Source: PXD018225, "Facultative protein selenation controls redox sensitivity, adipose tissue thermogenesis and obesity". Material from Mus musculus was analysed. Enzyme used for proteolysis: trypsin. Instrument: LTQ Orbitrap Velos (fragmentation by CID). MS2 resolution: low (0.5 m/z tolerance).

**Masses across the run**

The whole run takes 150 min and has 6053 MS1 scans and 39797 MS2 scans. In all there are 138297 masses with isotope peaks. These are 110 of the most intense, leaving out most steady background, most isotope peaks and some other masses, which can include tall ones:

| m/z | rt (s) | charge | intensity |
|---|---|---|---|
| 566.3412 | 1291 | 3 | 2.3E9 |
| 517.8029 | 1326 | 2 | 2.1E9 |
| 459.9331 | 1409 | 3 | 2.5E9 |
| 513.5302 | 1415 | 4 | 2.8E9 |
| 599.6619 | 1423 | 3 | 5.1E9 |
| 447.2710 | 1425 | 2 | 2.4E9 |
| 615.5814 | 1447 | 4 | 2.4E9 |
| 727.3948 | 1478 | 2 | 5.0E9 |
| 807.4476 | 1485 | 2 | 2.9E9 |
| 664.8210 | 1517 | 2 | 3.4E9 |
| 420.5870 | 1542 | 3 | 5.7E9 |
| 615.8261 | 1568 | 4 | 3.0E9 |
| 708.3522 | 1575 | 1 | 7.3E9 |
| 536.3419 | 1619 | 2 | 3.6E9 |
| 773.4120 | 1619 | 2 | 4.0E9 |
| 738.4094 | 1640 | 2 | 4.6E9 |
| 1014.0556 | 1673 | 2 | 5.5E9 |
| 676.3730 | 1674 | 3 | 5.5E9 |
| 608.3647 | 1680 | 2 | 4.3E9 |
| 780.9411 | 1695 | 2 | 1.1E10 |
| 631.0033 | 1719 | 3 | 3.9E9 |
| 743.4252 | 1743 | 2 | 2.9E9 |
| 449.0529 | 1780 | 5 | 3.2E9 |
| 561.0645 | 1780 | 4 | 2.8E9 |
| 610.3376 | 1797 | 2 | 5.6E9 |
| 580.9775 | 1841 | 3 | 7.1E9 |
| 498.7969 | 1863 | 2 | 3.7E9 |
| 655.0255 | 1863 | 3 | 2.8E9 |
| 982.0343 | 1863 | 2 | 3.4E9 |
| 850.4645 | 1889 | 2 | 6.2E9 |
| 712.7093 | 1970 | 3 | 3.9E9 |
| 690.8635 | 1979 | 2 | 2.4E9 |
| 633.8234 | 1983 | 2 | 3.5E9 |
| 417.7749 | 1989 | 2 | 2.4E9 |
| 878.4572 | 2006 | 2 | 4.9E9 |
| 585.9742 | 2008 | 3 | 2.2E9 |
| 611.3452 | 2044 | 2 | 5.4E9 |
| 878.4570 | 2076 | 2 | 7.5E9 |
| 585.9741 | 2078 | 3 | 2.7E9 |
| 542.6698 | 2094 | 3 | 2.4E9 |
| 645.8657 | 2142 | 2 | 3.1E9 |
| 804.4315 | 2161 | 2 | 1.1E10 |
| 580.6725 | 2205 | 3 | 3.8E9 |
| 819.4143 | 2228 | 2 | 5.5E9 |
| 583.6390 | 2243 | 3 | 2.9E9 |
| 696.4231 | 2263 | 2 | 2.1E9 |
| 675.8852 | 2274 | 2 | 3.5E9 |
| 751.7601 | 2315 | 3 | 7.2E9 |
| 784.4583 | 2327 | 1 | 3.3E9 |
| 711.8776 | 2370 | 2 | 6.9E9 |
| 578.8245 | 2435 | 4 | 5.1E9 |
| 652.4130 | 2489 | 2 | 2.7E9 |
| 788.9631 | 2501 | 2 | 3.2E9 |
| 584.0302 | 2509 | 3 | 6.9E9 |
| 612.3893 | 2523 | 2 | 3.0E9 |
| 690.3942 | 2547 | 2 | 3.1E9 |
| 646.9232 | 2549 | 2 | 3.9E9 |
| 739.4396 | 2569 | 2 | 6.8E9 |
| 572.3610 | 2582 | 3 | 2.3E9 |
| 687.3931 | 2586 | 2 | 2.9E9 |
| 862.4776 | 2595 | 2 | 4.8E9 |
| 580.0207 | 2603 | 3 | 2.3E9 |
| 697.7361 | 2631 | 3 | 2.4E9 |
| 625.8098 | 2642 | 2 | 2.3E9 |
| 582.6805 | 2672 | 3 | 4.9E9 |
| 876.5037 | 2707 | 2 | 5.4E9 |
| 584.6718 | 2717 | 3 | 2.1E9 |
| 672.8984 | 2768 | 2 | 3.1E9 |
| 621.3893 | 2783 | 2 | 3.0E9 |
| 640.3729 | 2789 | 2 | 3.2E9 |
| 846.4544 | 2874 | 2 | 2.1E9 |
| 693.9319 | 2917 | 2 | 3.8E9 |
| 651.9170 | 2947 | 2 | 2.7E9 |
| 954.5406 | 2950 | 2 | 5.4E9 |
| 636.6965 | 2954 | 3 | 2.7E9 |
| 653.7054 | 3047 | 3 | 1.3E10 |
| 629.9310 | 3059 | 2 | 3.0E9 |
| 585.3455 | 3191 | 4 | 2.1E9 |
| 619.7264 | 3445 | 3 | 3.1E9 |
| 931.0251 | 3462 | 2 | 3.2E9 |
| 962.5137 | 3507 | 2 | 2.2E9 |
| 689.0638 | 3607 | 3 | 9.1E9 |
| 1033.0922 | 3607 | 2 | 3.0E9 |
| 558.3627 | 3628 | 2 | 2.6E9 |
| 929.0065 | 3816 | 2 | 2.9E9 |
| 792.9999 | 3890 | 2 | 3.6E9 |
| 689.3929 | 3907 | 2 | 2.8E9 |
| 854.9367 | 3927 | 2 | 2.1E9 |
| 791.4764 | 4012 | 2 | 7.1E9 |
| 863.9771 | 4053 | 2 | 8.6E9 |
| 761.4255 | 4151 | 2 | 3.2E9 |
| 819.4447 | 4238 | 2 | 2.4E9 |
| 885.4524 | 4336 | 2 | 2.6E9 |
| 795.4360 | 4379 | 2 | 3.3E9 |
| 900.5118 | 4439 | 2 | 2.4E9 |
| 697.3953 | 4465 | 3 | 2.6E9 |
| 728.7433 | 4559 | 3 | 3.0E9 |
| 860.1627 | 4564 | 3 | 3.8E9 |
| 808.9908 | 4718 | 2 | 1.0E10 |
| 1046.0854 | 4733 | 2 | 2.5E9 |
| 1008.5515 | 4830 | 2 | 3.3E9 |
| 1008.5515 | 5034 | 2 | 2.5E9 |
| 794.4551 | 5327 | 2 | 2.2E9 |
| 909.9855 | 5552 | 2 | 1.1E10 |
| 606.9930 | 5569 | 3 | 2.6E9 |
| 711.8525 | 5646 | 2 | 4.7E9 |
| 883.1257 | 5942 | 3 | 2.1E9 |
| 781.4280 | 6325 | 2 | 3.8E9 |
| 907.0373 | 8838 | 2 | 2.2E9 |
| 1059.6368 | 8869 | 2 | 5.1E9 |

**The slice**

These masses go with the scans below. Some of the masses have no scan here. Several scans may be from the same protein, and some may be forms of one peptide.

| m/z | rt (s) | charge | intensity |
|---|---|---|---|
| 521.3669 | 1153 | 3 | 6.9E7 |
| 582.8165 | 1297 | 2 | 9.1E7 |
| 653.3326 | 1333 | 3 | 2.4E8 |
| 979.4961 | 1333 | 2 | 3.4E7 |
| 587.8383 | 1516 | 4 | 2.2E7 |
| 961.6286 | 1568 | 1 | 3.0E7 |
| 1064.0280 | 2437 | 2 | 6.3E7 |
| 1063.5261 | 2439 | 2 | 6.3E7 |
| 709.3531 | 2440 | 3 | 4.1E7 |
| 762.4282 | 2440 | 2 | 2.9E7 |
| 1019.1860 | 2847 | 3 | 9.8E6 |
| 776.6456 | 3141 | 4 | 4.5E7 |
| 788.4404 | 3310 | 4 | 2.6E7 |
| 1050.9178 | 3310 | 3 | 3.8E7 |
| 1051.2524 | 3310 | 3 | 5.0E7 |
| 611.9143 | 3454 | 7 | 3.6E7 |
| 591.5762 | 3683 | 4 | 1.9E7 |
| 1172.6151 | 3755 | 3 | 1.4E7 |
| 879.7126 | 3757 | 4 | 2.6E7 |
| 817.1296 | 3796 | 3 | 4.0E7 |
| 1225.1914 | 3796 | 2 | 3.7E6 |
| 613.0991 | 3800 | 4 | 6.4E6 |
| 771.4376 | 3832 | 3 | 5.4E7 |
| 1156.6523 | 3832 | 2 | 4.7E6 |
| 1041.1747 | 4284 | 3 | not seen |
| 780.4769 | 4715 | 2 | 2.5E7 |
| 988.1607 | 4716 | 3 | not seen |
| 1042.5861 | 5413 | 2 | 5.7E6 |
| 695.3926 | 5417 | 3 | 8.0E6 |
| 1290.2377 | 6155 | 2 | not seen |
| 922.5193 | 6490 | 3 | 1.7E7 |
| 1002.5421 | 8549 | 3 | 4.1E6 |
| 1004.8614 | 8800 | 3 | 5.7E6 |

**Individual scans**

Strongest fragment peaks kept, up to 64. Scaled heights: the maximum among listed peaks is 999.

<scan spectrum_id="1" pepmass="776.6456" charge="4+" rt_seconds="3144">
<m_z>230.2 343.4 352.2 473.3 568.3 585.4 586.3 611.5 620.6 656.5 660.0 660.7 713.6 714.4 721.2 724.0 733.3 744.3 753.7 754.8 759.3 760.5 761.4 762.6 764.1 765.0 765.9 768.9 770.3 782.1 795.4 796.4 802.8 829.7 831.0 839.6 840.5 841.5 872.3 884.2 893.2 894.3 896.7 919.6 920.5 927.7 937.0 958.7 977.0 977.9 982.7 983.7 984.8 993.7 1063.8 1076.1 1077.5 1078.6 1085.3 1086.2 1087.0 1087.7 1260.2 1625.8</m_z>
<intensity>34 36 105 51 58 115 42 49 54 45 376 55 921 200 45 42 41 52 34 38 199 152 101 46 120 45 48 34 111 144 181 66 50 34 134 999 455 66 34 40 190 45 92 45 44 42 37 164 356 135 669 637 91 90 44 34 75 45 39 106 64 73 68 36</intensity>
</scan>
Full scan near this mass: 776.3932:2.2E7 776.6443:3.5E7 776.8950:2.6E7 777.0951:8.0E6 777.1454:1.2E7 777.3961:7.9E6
Labelled peaks:
y5: 585.4
y7: 795.4
y9++: 620.6
y10++: 713.6
y13++: 893.2
y15++: 993.7
y18+++: 896.7
b3: 759.3
b6++: 660.0
b9++: 839.6
b12+++: 770.3
b18+++: 977.0
y5-NH3: 568.3
y9-H2O++: 611.5
b8++ or y16+++: 782.1
y5 isotope: 586.3
y7 isotope: 796.4
Call: (+229.16)-WC(+125.05)DK(+229.16)SDEDDWSK(+229.16)PLPPSER as its M+1 isotope
P(correct): 99%
Protein: ATP-dependent RNA helicase DDX3X (Ddx3x, Q62167)

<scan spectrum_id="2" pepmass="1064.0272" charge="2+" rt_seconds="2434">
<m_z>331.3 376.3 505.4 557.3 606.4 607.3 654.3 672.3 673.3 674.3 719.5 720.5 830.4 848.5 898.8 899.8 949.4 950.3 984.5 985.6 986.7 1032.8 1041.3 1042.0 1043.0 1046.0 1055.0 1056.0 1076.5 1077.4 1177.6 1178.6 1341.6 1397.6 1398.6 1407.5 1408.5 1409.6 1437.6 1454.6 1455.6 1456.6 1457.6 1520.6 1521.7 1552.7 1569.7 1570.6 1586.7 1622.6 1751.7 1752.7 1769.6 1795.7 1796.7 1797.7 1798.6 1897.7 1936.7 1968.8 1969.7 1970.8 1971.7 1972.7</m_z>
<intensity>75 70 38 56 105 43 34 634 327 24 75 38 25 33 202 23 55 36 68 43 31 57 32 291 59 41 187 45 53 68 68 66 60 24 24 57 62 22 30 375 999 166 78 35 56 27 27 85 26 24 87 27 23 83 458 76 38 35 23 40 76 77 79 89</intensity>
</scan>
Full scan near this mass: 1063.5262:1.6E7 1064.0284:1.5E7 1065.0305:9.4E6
Labelled peaks:
y1: 376.3
y2: 505.4
y3: 606.4
y4: 719.5
y5: 848.5
y6: 1076.5
y7: 1177.6
y9: 1397.6
y10: 1454.6
y11: 1569.7
y13: 1795.7
y13++: 898.8
b1: 331.3
b3: 557.3
b4: 672.3
b7: 949.4
b10: 1407.5
b11: 1520.6
y5-H2O: 830.4
y10-NH3: 1437.6
y11-NH3: 1552.7
b4-H2O: 654.3
y3 isotope: 607.3
b4 isotope: 673.3
y4 isotope: 720.5
b7 isotope: 950.3
y9 isotope: 1398.6
b10 isotope: 1408.5
Call: (+229.16)-TPEDGGYTC(+125.05)EITEK(+229.16) as its M+1 isotope
P(correct): 99%
Protein: Microtubule-associated protein 1B (Map1b, P14873)

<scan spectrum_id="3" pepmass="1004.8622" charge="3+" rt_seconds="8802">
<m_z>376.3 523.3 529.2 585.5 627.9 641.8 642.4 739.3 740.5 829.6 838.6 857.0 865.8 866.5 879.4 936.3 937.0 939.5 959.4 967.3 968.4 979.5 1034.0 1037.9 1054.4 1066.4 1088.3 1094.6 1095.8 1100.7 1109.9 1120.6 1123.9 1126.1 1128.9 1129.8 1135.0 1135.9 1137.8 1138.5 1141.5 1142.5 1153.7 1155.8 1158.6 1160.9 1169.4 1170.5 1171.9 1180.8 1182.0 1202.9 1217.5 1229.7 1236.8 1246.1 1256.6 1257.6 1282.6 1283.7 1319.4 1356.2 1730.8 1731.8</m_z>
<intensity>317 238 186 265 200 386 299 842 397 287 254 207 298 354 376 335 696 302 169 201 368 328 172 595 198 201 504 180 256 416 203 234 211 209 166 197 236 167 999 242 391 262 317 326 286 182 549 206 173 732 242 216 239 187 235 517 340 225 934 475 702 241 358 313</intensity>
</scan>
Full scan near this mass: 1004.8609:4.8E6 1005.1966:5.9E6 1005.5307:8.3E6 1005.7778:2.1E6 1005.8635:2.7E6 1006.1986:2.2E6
Labelled peaks:
y1: 376.3
y2: 523.3
y4: 739.3
y5: 838.6
y6: 939.5
y7: 1054.4
y8: 1141.5
y9: 1256.6
y13: 1730.8
y13++: 865.8
b5: 959.4
b7: 1169.4
b7++: 585.5
b8: 1282.6
b8++: 641.8
b11++: 829.6
b12++: 879.4
b13++: 936.3
b15++: 1037.9
b16++: 1088.3
b17++: 1137.8
b18++: 1180.8
b19++: 1246.1
b20++: 1319.4
y13-H2O++: 857.0
b19-H2O++: 1236.8
b17-NH3++ or b17-H2O++: 1128.9
y8 isotope: 1142.5
b7 isotope: 1170.5
y9 isotope: 1257.6
b8 isotope: 1283.7
y13 isotope: 1731.8
Call: (+229.16)-RFPTC(+125.05)PLIPMFVDSDTVSEFK(+229.16)
P(correct): 99%
Protein: SEC14-like protein 1 (Sec14l1, A8Y5H7)

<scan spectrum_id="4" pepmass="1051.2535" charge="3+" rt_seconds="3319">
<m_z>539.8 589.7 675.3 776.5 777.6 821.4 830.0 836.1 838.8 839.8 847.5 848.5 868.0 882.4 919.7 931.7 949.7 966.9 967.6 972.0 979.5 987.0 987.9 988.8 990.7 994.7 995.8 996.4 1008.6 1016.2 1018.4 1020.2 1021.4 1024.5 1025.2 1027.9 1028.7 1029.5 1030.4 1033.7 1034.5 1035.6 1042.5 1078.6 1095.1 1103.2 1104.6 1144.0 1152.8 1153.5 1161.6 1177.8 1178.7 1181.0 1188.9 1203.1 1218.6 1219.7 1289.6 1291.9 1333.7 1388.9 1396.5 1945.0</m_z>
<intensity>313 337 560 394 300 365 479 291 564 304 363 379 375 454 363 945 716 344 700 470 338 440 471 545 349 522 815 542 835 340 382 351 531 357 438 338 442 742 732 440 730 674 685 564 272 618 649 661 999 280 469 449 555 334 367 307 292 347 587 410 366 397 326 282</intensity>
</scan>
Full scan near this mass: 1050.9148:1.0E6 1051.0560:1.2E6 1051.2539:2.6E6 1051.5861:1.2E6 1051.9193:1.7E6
Labelled peaks:
y4: 675.3
y5: 776.5
y6: 847.5
y9: 1104.6
y10: 1161.6
y11: 1218.6
y12: 1289.6
y20++: 987.9
b5: 1078.6
b5++: 539.8
b6: 1177.8
b13++: 882.4
b14++: 931.7
b15++: 966.9
b16++: 995.8
b19++: 1103.2
b20++: 1152.8
Call: (+229.16)-TK(+229.16)FQDVPSAGGESVAGGGTVATALDK(+229.16) as its M+1 isotope
P(correct): 90%
Protein: Calpastatin (Cast, P51125)

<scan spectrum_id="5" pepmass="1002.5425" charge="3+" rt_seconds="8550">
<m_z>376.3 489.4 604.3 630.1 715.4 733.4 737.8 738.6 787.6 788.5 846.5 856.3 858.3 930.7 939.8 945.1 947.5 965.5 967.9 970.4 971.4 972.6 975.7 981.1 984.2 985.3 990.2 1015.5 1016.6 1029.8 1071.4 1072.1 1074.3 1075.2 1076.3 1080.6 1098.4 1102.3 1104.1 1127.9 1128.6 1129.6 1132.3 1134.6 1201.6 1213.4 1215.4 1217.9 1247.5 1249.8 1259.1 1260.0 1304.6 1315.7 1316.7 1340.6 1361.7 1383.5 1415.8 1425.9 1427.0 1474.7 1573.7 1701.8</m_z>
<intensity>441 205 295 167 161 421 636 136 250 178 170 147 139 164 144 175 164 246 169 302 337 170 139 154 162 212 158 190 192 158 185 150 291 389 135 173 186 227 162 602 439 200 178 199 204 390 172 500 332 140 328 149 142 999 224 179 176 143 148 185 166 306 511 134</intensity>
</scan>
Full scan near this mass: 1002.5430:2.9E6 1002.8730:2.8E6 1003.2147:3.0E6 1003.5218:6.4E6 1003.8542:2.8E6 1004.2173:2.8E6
Labelled peaks:
y1: 376.3
y2: 489.4
y3: 604.3
y4: 733.4
y5: 846.5
y6: 947.5
y8: 1304.6
y15++: 1075.2
b7: 856.3
b8: 971.4
b9: 1134.6
b10: 1247.5
b11: 1361.7
b12: 1474.7
b12++: 737.8
b13: 1573.7
b13++: 787.6
b14: 1701.8
b15++: 965.5
b17++: 1080.6
b19++: 1201.6
b20++: 1259.1
b21++: 1315.7
y4-H2O: 715.4
b8 isotope: 972.6
Call: (+229.16)-AGVLSQADYLNLVQC(+125.05)ETLEDLK(+229.16)
P(correct): 99%
Protein: V-type proton ATPase subunit d 1 (Atp6v0d1, P51863)

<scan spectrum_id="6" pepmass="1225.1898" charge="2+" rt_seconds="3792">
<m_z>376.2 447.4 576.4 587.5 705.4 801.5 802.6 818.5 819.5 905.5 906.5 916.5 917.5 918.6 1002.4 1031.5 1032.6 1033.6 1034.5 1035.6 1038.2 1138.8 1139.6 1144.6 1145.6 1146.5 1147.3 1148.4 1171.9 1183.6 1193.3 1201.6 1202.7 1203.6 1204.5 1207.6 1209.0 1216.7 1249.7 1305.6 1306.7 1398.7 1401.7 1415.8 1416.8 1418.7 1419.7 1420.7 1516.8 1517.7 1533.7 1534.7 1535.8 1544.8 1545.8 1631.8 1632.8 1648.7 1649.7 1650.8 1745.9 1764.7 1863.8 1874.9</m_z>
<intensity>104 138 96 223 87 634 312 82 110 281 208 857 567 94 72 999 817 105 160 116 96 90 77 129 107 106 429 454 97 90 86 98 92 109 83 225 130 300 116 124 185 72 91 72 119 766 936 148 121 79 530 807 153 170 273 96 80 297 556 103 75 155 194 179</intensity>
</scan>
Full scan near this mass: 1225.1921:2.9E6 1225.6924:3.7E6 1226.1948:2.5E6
Labelled peaks:
y1: 376.2
y2: 447.4
y3: 576.4
y4: 705.4
y5: 818.5
y6: 905.5
y7: 1034.5
y10: 1305.6
y11: 1418.7
y12: 1533.7
y13: 1648.7
b1: 587.5
b3: 801.5
b4: 916.5
b5: 1031.5
b6: 1144.6
b7: 1201.6
b9: 1415.8
b10: 1544.8
b14++: 1002.4
y11-NH3: 1401.7
y14-H2O: 1745.9
b7-H2O: 1183.6
b9-NH3: 1398.7
y12-NH3 or a10: 1516.8
b11 or y13-NH3: 1631.8
b3 isotope: 802.6
y6 isotope: 906.5
b4 isotope: 917.5
b5 isotope: 1032.6
y7 isotope: 1035.6
b6 isotope: 1145.6
b7 isotope: 1202.7
Call: (+229.16)-K(+229.16)VDDDLGTIESLEEAK(+229.16)
P(correct): 99%
Protein: Myosin-10 (Myh10, Q61879)

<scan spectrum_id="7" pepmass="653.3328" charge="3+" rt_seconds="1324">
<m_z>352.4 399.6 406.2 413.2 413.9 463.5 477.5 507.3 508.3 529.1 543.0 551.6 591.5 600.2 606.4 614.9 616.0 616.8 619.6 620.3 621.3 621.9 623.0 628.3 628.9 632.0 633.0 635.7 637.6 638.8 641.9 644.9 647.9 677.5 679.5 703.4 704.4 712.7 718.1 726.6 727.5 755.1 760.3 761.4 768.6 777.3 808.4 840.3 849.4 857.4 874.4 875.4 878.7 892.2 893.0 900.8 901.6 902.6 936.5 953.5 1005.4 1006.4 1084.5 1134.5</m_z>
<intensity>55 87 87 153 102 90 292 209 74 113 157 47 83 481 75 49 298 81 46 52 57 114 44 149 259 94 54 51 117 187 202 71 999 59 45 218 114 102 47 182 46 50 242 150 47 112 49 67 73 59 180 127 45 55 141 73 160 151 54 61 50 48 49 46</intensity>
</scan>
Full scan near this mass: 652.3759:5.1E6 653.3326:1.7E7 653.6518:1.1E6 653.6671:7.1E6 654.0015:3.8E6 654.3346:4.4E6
Labelled peaks:
y4: 406.2
y5: 507.3
y6: 606.4
y7: 703.4
y7++: 352.4
y8: 760.3
y9: 874.4
y10: 1005.4
y12++: 632.0
b4++: 413.2
b5: 953.5
b5++: 477.5
b6: 1084.5
b6++: 543.0
b7++: 600.2
b8++: 628.3
b10++: 726.6
b11++: 777.3
b3-NH3: 679.5
b4-NH3: 808.4
b5-NH3: 936.5
y5 isotope: 508.3
y7 isotope: 704.4
y8 isotope: 761.4
y9 isotope: 875.4
Call: (+229.16)-RFYEQMNGPVTSGSR
P(correct): 99%
Protein: Elongation factor 1-delta (Eef1d, P57776)

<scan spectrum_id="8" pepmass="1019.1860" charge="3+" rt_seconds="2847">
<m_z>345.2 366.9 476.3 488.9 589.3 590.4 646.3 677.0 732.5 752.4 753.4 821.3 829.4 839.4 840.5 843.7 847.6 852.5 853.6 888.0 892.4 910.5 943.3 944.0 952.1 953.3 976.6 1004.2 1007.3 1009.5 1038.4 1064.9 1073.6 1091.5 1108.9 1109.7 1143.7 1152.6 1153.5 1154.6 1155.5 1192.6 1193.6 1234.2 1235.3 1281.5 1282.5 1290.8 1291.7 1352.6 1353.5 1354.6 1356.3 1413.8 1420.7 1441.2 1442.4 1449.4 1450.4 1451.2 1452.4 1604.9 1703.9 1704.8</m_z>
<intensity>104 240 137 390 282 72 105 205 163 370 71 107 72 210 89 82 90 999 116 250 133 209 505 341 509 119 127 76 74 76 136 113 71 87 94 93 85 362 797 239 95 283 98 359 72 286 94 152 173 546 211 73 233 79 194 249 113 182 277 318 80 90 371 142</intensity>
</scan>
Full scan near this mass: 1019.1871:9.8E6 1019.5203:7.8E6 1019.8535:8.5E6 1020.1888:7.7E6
Labelled peaks:
y4: 732.5
y4++: 366.9
y5: 847.6
y6: 976.6
y6++: 488.9
y7: 1091.5
y8: 1192.6
y9: 1291.7
y9++: 646.3
y10: 1420.7
y13: 1703.9
y13++: 852.5
y14++: 888.0
y15++: 952.1
y16++: 1009.5
y18++: 1108.9
y19++: 1152.6
y20++: 1234.2
y21++: 1290.8
y22++: 1356.3
b1: 345.2
b2: 476.3
b3: 589.3
b4: 752.4
b5: 839.4
b6: 910.5
b7: 1038.4
b8: 1153.5
b9: 1281.5
b10: 1352.6
b10++: 677.0
b22++: 1441.2
y5-H2O: 829.4
y19-H2O++: 1143.7
b5-H2O: 821.3
b6-H2O: 892.4
b3 isotope: 590.4
b4 isotope: 753.4
b5 isotope: 840.5
b8 isotope: 1154.6
y8 isotope: 1193.6
b9 isotope: 1282.5
b10 isotope: 1353.5
y13 isotope: 1704.8
Call: (+229.16)-DMLYSAQDQAPSVEVTDEDTVK(+229.16)R
P(correct): 99%
Protein: Solute carrier family 53 member 1 (Xpr1, Q9Z0U0)

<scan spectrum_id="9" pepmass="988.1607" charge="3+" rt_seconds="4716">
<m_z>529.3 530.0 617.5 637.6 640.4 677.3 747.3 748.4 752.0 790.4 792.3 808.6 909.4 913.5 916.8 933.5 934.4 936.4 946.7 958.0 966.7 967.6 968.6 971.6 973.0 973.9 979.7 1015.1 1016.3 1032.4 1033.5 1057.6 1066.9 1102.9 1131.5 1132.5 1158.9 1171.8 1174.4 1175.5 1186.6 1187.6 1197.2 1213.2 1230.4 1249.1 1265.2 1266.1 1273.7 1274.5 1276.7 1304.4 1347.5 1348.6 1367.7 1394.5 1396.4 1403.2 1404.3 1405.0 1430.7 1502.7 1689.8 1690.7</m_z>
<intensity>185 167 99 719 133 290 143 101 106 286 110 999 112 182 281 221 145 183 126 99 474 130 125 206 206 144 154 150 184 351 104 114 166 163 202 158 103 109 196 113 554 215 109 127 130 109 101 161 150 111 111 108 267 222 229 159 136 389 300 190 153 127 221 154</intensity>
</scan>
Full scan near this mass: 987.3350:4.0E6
Labelled peaks:
y6: 1057.6
y6++: 529.3
y7: 1186.6
y8: 1273.7
y8++: 637.6
y10: 1502.7
y10++: 752.0
y11++: 808.6
y13++: 916.8
y18++: 1174.4
y19++: 1230.4
b5: 747.3
b7: 933.5
b8: 1032.4
b9: 1131.5
b11: 1347.5
b14: 1689.8
b21++: 1394.5
b7 isotope: 934.4
b8 isotope: 1033.5
b9 isotope: 1132.5
y7 isotope: 1187.6
y8 isotope: 1274.5
b11 isotope: 1348.6
b14 isotope: 1690.7
Call: (+229.16)-GESLMGEVVTDLNDSEC(+125.05)PEAK(+229.16)R
P(correct): 99%
Protein: Neurogenic locus notch homolog protein 3 (Notch3, Q61982)

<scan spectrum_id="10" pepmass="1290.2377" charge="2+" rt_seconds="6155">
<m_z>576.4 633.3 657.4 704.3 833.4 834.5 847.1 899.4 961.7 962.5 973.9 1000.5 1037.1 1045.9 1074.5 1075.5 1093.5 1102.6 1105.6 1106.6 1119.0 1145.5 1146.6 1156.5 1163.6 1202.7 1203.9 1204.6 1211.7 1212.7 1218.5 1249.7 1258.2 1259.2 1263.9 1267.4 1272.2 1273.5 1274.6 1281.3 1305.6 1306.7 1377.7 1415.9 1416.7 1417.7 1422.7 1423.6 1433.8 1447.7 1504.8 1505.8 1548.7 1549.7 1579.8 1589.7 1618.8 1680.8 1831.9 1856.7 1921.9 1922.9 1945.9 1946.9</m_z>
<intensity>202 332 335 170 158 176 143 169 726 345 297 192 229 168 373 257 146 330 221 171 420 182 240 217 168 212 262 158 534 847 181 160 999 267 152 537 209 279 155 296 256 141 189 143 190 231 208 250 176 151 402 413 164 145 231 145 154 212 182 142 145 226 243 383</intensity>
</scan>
Labelled peaks:
y3: 633.3
y5: 1105.6
y6: 1218.5
y7: 1305.6
y8: 1433.8
y9: 1504.8
y15++: 1119.0
b4: 704.3
b5: 833.4
b6: 961.7
b7: 1074.5
b8: 1145.5
b9: 1273.5
b13: 1945.9
y8-NH3: 1416.7
b6 isotope: 962.5
b7 isotope: 1075.5
y5 isotope: 1106.6
b9 isotope: 1274.6
y7 isotope: 1306.7
y9 isotope: 1505.8
Call: (+229.16)-LVMMEQIAQSLK(+229.16)DEQK(+229.16) as its M+1 isotope
P(correct): 90%
Protein: Conserved oligomeric Golgi complex subunit 3 (Cog3, Q8CI04)

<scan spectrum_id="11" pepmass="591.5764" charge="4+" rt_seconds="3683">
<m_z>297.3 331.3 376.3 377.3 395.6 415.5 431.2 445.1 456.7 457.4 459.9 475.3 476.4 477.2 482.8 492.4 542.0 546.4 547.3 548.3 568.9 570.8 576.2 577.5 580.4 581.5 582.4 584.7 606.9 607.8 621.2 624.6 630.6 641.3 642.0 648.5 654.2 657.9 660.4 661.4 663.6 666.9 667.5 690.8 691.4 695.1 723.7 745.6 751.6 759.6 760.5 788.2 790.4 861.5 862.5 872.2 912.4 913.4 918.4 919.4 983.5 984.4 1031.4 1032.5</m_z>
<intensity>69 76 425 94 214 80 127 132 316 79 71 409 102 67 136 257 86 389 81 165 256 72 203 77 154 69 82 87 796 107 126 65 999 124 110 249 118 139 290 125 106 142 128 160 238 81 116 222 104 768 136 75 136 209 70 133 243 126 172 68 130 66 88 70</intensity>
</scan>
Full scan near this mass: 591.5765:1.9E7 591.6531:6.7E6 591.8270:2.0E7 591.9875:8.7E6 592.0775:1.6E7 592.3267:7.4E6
Labelled peaks:
y1: 376.3
y2: 475.3
y3: 546.4
y4: 660.4
y6: 983.5
y6++: 492.4
y7++: 542.0
y9++: 666.9
y10++: 723.7
y11++: 788.2
y13++: 872.2
b2: 621.2
b5: 918.4
b6: 1031.4
b8++: 641.3
b9++: 690.8
b10++: 759.6
b12+++: 606.9
b13+++: 630.6
y2-H2O: 457.4
y1 isotope: 377.3
y2 isotope: 476.4
y3 isotope: 547.3
y4 isotope: 661.4
b5 isotope: 919.4
y6 isotope: 984.4
b6 isotope: 1032.5
Call: (+229.16)-C(+125.05)YPAELHLVHWNAVK(+229.16)
P(correct): 99%
Protein: Carbonic anhydrase 5B, mitochondrial (Ca5b, Q9QZA0)

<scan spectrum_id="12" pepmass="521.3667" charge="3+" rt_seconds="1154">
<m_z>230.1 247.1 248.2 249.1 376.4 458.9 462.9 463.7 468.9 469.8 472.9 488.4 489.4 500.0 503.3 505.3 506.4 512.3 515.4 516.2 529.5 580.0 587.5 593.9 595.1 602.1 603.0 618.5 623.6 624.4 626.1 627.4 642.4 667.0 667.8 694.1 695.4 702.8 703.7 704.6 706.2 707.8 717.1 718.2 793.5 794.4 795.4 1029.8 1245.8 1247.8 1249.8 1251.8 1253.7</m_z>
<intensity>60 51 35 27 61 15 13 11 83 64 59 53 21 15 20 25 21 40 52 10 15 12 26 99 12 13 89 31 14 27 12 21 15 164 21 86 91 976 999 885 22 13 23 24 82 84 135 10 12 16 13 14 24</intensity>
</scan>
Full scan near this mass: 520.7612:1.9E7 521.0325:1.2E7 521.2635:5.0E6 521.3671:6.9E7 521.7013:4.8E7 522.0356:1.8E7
Labelled peaks: nothing assigned
Call: no confident match

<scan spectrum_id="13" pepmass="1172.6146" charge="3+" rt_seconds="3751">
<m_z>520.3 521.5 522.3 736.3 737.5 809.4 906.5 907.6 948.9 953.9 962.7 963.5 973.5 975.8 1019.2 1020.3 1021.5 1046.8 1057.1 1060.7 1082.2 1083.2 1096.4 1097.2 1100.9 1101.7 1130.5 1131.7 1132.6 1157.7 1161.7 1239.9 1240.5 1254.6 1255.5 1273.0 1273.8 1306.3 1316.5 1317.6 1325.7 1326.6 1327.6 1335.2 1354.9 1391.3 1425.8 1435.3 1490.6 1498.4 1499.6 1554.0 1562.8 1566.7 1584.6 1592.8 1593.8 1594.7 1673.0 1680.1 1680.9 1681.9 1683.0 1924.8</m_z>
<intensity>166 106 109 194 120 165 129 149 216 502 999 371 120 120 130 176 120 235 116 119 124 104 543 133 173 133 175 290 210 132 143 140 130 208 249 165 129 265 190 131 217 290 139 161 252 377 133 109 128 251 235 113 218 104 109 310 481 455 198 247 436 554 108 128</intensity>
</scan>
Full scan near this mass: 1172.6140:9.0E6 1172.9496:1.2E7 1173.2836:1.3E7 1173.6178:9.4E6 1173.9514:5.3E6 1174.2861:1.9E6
Labelled peaks:
y3: 520.3
y5: 736.3
y7: 906.5
y8: 1020.3
y10: 1254.6
y11: 1325.7
y14: 1592.8
y15++: 975.8
y16++: 1019.2
y17++: 1100.9
y20++: 1273.0
b2: 522.3
b5: 809.4
b9: 1316.5
b11: 1566.7
b12++: 962.7
b14++: 1046.8
b15++: 1096.4
b16++: 1131.7
b9 isotope: 1317.6
Call: (+229.16)-YESSLYSQEYSK(+229.16)PAVASFNGLSEGSK(+229.16)
P(correct): 99%
Protein: Microtubule-associated protein 1B (Map1b, P14873)

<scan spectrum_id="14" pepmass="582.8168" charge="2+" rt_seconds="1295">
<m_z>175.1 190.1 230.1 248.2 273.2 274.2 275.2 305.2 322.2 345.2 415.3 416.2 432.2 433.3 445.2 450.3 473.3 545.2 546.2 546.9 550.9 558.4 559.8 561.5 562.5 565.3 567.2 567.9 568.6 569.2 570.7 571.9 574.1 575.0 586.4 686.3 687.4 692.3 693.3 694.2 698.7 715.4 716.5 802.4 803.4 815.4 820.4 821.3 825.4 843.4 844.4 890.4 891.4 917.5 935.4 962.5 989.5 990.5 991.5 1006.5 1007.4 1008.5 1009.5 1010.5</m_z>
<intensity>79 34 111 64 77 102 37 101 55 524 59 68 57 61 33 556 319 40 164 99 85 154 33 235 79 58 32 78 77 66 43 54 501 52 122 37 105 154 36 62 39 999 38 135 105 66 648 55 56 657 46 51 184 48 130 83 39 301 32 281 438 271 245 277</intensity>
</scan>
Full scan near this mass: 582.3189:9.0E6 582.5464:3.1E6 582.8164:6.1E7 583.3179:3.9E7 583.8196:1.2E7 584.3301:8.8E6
Labelled peaks:
y1: 175.1
y2: 322.2
y3: 450.3
y5: 692.3
y6: 820.4
b1: 345.2
b2: 473.3
b3: 586.4
b4: 715.4
b5: 843.4
b6: 990.5
y2-NH3: 305.2
y3-H2O: 432.2
y6-H2O: 802.4
b3-NH3: 569.2
b5-H2O: 825.4
a2: 445.2
a3: 558.4
a4: 687.4
a6: 962.5
precursor-H2O++: 574.1
y5 isotope: 693.3
b4 isotope: 716.5
y6 isotope: 821.3
b5 isotope: 844.4
b6 isotope: 991.5
Call: (+229.16)-DQLEQFR
P(correct): 99%
Protein: Carbonic anhydrase 5B, mitochondrial (Ca5b, Q9QZA0)

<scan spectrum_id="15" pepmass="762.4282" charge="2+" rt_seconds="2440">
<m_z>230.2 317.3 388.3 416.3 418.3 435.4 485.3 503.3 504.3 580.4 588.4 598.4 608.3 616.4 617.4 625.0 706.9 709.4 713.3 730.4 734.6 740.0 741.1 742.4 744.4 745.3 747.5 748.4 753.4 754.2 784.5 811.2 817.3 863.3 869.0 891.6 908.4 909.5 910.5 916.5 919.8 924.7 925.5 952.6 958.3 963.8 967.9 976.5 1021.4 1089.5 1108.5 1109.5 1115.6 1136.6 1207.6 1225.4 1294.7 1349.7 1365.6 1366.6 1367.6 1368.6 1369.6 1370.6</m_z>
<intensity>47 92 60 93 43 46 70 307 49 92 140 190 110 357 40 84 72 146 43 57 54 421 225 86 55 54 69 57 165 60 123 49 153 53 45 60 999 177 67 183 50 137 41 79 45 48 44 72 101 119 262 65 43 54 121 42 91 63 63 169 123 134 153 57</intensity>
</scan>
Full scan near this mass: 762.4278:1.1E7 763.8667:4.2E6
Labelled peaks:
y8: 908.4
y10: 1108.5
y11: 1207.6
b1: 317.3
b2: 416.3
b3: 503.3
b4: 616.4
b6: 784.5
b8: 952.6
b9: 1115.6
b11: 1349.7
b3-H2O: 485.3
b4-H2O: 598.4
a2: 388.3
a4: 588.4
precursor-H2O++: 753.4
b3 isotope: 504.3
b4 isotope: 617.4
y8 isotope: 909.5
y10 isotope: 1109.5
Call: (+229.16)-SVSIPAPAYYAR
P(correct): 99%
Protein: Protein argonaute-4 (Ago4, Q8CJF8) (or a close relative)

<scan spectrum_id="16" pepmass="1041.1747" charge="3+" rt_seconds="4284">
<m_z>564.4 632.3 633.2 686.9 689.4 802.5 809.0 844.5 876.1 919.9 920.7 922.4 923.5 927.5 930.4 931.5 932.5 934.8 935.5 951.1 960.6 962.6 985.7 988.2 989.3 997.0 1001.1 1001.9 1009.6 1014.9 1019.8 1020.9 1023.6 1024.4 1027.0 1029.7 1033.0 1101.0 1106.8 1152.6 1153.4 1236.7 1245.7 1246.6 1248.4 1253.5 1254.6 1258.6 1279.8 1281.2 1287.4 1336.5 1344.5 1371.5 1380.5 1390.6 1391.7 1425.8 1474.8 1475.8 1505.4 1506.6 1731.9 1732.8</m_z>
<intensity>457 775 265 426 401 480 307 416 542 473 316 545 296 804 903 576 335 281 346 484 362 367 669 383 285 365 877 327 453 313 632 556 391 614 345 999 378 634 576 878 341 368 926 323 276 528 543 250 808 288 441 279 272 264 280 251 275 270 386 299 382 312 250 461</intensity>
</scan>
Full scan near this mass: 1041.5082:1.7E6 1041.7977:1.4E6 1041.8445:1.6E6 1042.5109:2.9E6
Labelled peaks:
y4: 564.4
y7: 922.4
y9: 1152.6
y10: 1253.5
y11: 1390.6
y14++: 876.1
y21++: 1245.7
b4: 632.3
b5: 689.4
b6: 802.5
b7: 930.4
b8: 1029.7
b10: 1258.6
b11: 1371.5
b13++: 809.0
b14: 1731.9
b15++: 935.5
b16++: 985.7
b18++: 1101.0
b21++: 1279.8
b22++: 1344.5
b23-H2O++: 1391.7
b4 isotope: 633.2
y7 isotope: 923.5
b7 isotope: 931.5
y9 isotope: 1153.4
Call: (+229.16)-STVDGLQVTQLNMDHTTENEDELFR
P(correct): 99%
Protein: TGF-beta-activated kinase 1 and MAP3K7-binding protein 1 (Tab1, Q8CF89)

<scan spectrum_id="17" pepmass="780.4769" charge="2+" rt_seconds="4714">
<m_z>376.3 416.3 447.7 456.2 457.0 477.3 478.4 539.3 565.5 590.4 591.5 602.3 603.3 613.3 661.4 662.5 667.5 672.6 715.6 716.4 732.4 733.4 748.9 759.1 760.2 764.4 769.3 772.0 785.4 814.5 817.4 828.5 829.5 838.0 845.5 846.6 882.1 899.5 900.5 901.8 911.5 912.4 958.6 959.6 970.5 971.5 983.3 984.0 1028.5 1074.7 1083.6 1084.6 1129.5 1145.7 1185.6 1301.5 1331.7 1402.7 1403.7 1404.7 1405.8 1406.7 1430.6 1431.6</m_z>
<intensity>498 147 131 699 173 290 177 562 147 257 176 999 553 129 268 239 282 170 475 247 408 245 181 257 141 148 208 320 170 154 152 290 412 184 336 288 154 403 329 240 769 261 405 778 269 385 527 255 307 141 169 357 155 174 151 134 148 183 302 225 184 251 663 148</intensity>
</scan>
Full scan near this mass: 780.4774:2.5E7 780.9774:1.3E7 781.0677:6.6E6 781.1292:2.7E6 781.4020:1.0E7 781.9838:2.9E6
Labelled peaks:
y1: 376.3
y2: 477.3
y3: 590.4
y4: 661.4
y5: 732.4
y6: 845.5
y7: 958.6
b2: 416.3
b4: 602.3
b6: 828.5
b7: 899.5
b8: 970.5
b9: 1083.6
y5 isotope: 733.4
Call: (+229.16)-GEADILAALTK(+229.16)
P(correct): 99%
Protein: Tripartite motif-containing protein 26 (Trim26, Q99PN3)

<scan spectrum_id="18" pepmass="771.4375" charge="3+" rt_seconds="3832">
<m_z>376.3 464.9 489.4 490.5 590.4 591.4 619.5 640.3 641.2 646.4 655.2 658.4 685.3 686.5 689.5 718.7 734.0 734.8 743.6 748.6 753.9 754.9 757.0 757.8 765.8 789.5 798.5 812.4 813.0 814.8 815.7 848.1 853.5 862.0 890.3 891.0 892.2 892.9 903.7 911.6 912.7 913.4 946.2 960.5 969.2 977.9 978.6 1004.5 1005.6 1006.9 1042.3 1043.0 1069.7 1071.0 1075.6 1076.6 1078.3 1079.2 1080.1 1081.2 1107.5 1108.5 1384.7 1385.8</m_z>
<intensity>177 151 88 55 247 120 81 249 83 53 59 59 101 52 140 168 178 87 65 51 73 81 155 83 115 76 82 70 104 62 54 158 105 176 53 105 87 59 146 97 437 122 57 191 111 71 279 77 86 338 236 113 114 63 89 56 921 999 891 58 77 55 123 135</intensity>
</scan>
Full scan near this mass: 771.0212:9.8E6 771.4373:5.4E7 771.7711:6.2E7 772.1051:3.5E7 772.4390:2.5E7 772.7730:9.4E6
Labelled peaks:
y1: 376.3
y2: 489.4
y3: 590.4
y4: 689.5
y6: 1004.5
y7: 1075.6
y10: 1384.7
y12++: 814.8
y14++: 892.9
y15++: 1006.9
b4: 685.3
b6++: 464.9
b9++: 619.5
b10++: 655.2
b12++: 812.4
b13++: 862.0
b14++: 912.7
b15++: 969.2
b8-NH3: 1107.5
b14-H2O++: 903.7
precursor-H2O+++: 765.8
y3 isotope: 591.4
b4 isotope: 686.5
y7 isotope: 1076.6
b8-NH3 isotope: 1108.5
Call: (+229.16)-AC(+125.05)GVSRPVIAC(+125.05)SVTIK(+229.16)
P(correct): 99%
Protein: NHP2-like protein 1 (Snu13, Q9D0T1)

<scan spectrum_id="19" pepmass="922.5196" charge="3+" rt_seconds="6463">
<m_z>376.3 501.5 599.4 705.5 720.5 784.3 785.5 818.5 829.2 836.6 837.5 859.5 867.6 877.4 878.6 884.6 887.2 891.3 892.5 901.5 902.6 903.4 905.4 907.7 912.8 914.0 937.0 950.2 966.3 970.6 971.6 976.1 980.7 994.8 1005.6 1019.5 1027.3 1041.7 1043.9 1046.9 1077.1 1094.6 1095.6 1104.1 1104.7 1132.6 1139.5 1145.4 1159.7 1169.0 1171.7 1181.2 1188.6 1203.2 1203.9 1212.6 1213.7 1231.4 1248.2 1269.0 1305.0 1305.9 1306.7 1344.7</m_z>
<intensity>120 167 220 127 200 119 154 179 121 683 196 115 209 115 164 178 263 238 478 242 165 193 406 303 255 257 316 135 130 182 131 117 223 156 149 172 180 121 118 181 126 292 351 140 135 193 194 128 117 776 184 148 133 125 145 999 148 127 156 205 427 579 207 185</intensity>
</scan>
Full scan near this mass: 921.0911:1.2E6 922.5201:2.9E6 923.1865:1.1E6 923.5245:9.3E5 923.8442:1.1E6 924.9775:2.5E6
Labelled peaks:
y7: 884.6
y19++: 1077.1
y21++: 1169.0
y22++: 1212.6
b6: 784.3
b7: 970.6
b8: 1041.7
b13++: 785.5
b21++: 1248.2
y7-NH3: 867.6
y8-NH3: 980.7
b7 isotope: 971.6
Call: (+229.16)-LSPSGIWANTSPEAQLFPVLRPR
P(correct): 90%
Protein: Tripartite motif-containing protein 26 (Trim26, Q99PN3)

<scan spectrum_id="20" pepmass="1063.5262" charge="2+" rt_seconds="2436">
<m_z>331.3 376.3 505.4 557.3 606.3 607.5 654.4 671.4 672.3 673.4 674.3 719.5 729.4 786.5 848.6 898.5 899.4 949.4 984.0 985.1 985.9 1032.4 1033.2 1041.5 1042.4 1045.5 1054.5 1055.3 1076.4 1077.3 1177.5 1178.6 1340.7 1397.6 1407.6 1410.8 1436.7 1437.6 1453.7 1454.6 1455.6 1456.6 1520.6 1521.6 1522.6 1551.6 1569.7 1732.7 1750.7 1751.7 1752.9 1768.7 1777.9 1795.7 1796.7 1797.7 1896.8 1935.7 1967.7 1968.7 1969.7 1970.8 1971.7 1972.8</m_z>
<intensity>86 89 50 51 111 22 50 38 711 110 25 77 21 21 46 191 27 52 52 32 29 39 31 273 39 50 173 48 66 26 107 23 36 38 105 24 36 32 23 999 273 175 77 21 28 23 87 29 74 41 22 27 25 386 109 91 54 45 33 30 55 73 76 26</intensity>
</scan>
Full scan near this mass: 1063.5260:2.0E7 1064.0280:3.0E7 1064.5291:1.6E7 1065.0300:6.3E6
Labelled peaks:
y1: 376.3
y2: 505.4
y3: 606.3
y5: 848.6
y6: 1076.4
y7: 1177.5
y8: 1340.7
y9: 1397.6
y10: 1454.6
y11: 1569.7
y13: 1795.7
y13++: 898.5
b1: 331.3
b3: 557.3
b4: 672.3
b5: 729.4
b7: 949.4
b10: 1407.6
b11: 1520.6
b13: 1750.7
y10-H2O: 1436.7
y11-H2O: 1551.6
y13-H2O: 1777.9
b8-H2O: 1032.4
b13-H2O: 1732.7
precursor-H2O++: 1054.5
y3 isotope: 607.5
b4 isotope: 673.4
b8-H2O isotope: 1033.2
y6 isotope: 1077.3
y7 isotope: 1178.6
y10 isotope: 1455.6
b11 isotope: 1521.6
b13 isotope: 1751.7
y13 isotope: 1796.7
Call: (+229.16)-TPEDGGYTC(+125.05)EITEK(+229.16)
P(correct): 99%
Protein: Microtubule-associated protein 1B (Map1b, P14873)

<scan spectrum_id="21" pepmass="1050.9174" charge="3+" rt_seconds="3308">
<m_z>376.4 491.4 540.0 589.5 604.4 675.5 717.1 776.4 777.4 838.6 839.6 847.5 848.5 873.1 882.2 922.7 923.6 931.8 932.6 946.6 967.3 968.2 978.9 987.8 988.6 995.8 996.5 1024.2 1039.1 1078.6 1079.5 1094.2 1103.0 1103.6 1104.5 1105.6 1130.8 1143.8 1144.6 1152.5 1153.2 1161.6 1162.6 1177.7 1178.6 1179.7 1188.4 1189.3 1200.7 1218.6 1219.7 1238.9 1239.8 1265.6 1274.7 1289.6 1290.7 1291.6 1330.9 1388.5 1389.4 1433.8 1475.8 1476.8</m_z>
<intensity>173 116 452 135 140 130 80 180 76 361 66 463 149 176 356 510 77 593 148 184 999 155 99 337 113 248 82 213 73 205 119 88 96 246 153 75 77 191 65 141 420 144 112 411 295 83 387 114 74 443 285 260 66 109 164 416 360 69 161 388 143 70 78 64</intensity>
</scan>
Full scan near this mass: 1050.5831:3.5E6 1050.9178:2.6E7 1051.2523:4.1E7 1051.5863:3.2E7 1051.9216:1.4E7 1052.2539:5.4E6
Labelled peaks:
y1: 376.4
y2: 491.4
y3: 604.4
y4: 675.5
y5: 776.4
y6: 847.5
y7: 946.6
y10: 1161.6
y11: 1218.6
y12: 1289.6
y14: 1475.8
y20++: 987.8
b5: 1078.6
b5++: 540.0
b6: 1177.7
b6++: 589.5
b7: 1274.7
b9++: 717.1
b12++: 838.6
b13++: 882.2
b14++: 931.8
b15++: 967.3
b16++: 995.8
b17++: 1024.2
b19++: 1103.0
b20++: 1152.5
b21++: 1188.4
b22++: 1238.9
b24++: 1330.9
b25++: 1388.5
y11-H2O: 1200.7
b13-H2O++: 873.1
b19-H2O++: 1094.2
b20-H2O++: 1143.8
y20-NH3++ or y20-H2O++: 978.9
b23-NH3++ or b23-H2O++: 1265.6
y5 isotope: 777.4
y6 isotope: 848.5
b5 isotope: 1079.5
y10 isotope: 1162.6
b6 isotope: 1178.6
y11 isotope: 1219.7
y12 isotope: 1290.7
y14 isotope: 1476.8
Call: (+229.16)-TK(+229.16)FQDVPSAGGESVAGGGTVATALDK(+229.16)
P(correct): 99%
Protein: Calpastatin (Cast, P51125)

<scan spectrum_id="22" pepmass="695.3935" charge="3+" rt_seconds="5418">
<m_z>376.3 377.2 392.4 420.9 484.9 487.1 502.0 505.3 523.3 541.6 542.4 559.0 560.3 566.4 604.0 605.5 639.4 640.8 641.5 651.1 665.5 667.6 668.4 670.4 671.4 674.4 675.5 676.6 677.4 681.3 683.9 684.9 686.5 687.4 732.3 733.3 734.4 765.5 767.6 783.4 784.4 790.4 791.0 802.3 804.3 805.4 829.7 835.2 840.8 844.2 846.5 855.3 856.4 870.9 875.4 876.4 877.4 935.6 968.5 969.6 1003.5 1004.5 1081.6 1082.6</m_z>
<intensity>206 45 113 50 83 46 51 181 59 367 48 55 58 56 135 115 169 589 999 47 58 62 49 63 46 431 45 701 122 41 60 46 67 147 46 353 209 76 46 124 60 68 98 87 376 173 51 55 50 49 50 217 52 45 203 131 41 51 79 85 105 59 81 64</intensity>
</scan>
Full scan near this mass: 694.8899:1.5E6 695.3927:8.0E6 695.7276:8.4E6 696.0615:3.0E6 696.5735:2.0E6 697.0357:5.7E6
Labelled peaks:
y1: 376.3
y2: 505.3
y3: 733.3
y4: 804.3
y5: 875.4
y6: 1003.5
b4: 670.4
b5: 783.4
b5++: 392.4
b7: 968.5
b7++: 484.9
b8: 1081.6
b8++: 541.6
b9++: 605.5
b10++: 640.8
b11++: 676.6
b12++: 790.4
b13++: 855.3
b5-H2O: 765.5
y1 isotope: 377.2
y3 isotope: 734.4
b5 isotope: 784.4
y4 isotope: 805.4
y5 isotope: 876.4
y6 isotope: 1004.5
b8 isotope: 1082.6
Call: (+229.16)-LQQALGQLQAAC(+125.05)EK(+229.16)
P(correct): 99%
Protein: Angiomotin-like protein 2 (Amotl2, Q8K371)

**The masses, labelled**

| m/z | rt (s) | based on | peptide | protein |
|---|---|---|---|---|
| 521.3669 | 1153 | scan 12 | not assigned | - |
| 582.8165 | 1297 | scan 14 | (+229.16)-DQLEQFR | Ca5b |
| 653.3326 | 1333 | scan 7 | (+229.16)-RFYEQMNGPVTSGSR | Eef1d |
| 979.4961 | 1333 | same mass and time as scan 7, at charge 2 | (+229.16)-RFYEQMNGPVTSGSR | Eef1d |
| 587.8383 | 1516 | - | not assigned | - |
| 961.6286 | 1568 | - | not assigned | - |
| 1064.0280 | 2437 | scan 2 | (+229.16)-TPEDGGYTC(+125.05)EITEK(+229.16) as its M+1 isotope | Map1b |
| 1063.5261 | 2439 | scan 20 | (+229.16)-TPEDGGYTC(+125.05)EITEK(+229.16) | Map1b |
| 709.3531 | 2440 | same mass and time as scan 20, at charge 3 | (+229.16)-TPEDGGYTC(+125.05)EITEK(+229.16) | Map1b |
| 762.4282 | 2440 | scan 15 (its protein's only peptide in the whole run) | (+229.16)-SVSIPAPAYYAR | Ago4 (or a close relative) (rests on one peptide) |
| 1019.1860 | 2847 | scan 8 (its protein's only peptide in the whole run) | (+229.16)-DMLYSAQDQAPSVEVTDEDTVK(+229.16)R | Xpr1 (rests on one peptide) |
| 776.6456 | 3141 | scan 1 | (+229.16)-WC(+125.05)DK(+229.16)SDEDDWSK(+229.16)PLPPSER as its M+1 isotope | Ddx3x |
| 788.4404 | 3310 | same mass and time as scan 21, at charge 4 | (+229.16)-TK(+229.16)FQDVPSAGGESVAGGGTVATALDK(+229.16) | Cast |
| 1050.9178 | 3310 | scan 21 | (+229.16)-TK(+229.16)FQDVPSAGGESVAGGGTVATALDK(+229.16) | Cast |
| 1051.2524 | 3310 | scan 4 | (+229.16)-TK(+229.16)FQDVPSAGGESVAGGGTVATALDK(+229.16) as its M+1 isotope | Cast |
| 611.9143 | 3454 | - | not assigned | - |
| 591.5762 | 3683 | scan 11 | (+229.16)-C(+125.05)YPAELHLVHWNAVK(+229.16) | Ca5b |
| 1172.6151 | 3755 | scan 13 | (+229.16)-YESSLYSQEYSK(+229.16)PAVASFNGLSEGSK(+229.16) | Map1b |
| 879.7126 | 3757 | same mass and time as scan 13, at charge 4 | (+229.16)-YESSLYSQEYSK(+229.16)PAVASFNGLSEGSK(+229.16) | Map1b |
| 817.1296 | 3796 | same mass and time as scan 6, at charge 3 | (+229.16)-K(+229.16)VDDDLGTIESLEEAK(+229.16) | Myh10 |
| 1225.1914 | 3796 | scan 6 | (+229.16)-K(+229.16)VDDDLGTIESLEEAK(+229.16) | Myh10 |
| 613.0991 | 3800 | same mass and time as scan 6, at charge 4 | (+229.16)-K(+229.16)VDDDLGTIESLEEAK(+229.16) | Myh10 |
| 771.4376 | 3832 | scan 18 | (+229.16)-AC(+125.05)GVSRPVIAC(+125.05)SVTIK(+229.16) | Snu13 |
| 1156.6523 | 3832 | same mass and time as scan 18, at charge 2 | (+229.16)-AC(+125.05)GVSRPVIAC(+125.05)SVTIK(+229.16) | Snu13 |
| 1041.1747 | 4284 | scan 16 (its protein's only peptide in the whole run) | (+229.16)-STVDGLQVTQLNMDHTTENEDELFR | Tab1 (rests on one peptide) |
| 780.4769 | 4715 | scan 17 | (+229.16)-GEADILAALTK(+229.16) | Trim26 |
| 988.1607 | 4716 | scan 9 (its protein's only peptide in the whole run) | (+229.16)-GESLMGEVVTDLNDSEC(+125.05)PEAK(+229.16)R | Notch3 (rests on one peptide) |
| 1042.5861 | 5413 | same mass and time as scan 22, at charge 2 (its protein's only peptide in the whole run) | (+229.16)-LQQALGQLQAAC(+125.05)EK(+229.16) | Amotl2 (rests on one peptide) |
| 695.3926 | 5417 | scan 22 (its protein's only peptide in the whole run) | (+229.16)-LQQALGQLQAAC(+125.05)EK(+229.16) | Amotl2 (rests on one peptide) |
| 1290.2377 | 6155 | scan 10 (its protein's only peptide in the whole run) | (+229.16)-LVMMEQIAQSLK(+229.16)DEQK(+229.16) as its M+1 isotope | Cog3 (rests on one peptide) |
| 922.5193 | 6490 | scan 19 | (+229.16)-LSPSGIWANTSPEAQLFPVLRPR | Trim26 |
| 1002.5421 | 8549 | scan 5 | (+229.16)-AGVLSQADYLNLVQC(+125.05)ETLEDLK(+229.16) | Atp6v0d1 |
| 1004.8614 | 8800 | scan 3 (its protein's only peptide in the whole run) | (+229.16)-RFPTC(+125.05)PLIPMFVDSDTVSEFK(+229.16) | Sec14l1 (rests on one peptide) |

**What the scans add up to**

- Scans 2, 13 and 20: 2 peptides of Microtubule-associated protein 1B (Map1b, P14873). These scans cover residues 1162-1187 and 1928-1941 of its 2464 residues.
- Scans 11 and 14: 2 peptides of Carbonic anhydrase 5B, mitochondrial (Ca5b, Q9QZA0). These scans cover residues 149-163 and 257-263 of its 317 residues.
- Scans 17 and 19: 2 peptides of Tripartite motif-containing protein 26 (Trim26, Q99PN3). These scans cover residues 170-180 and 471-493 of its 545 residues.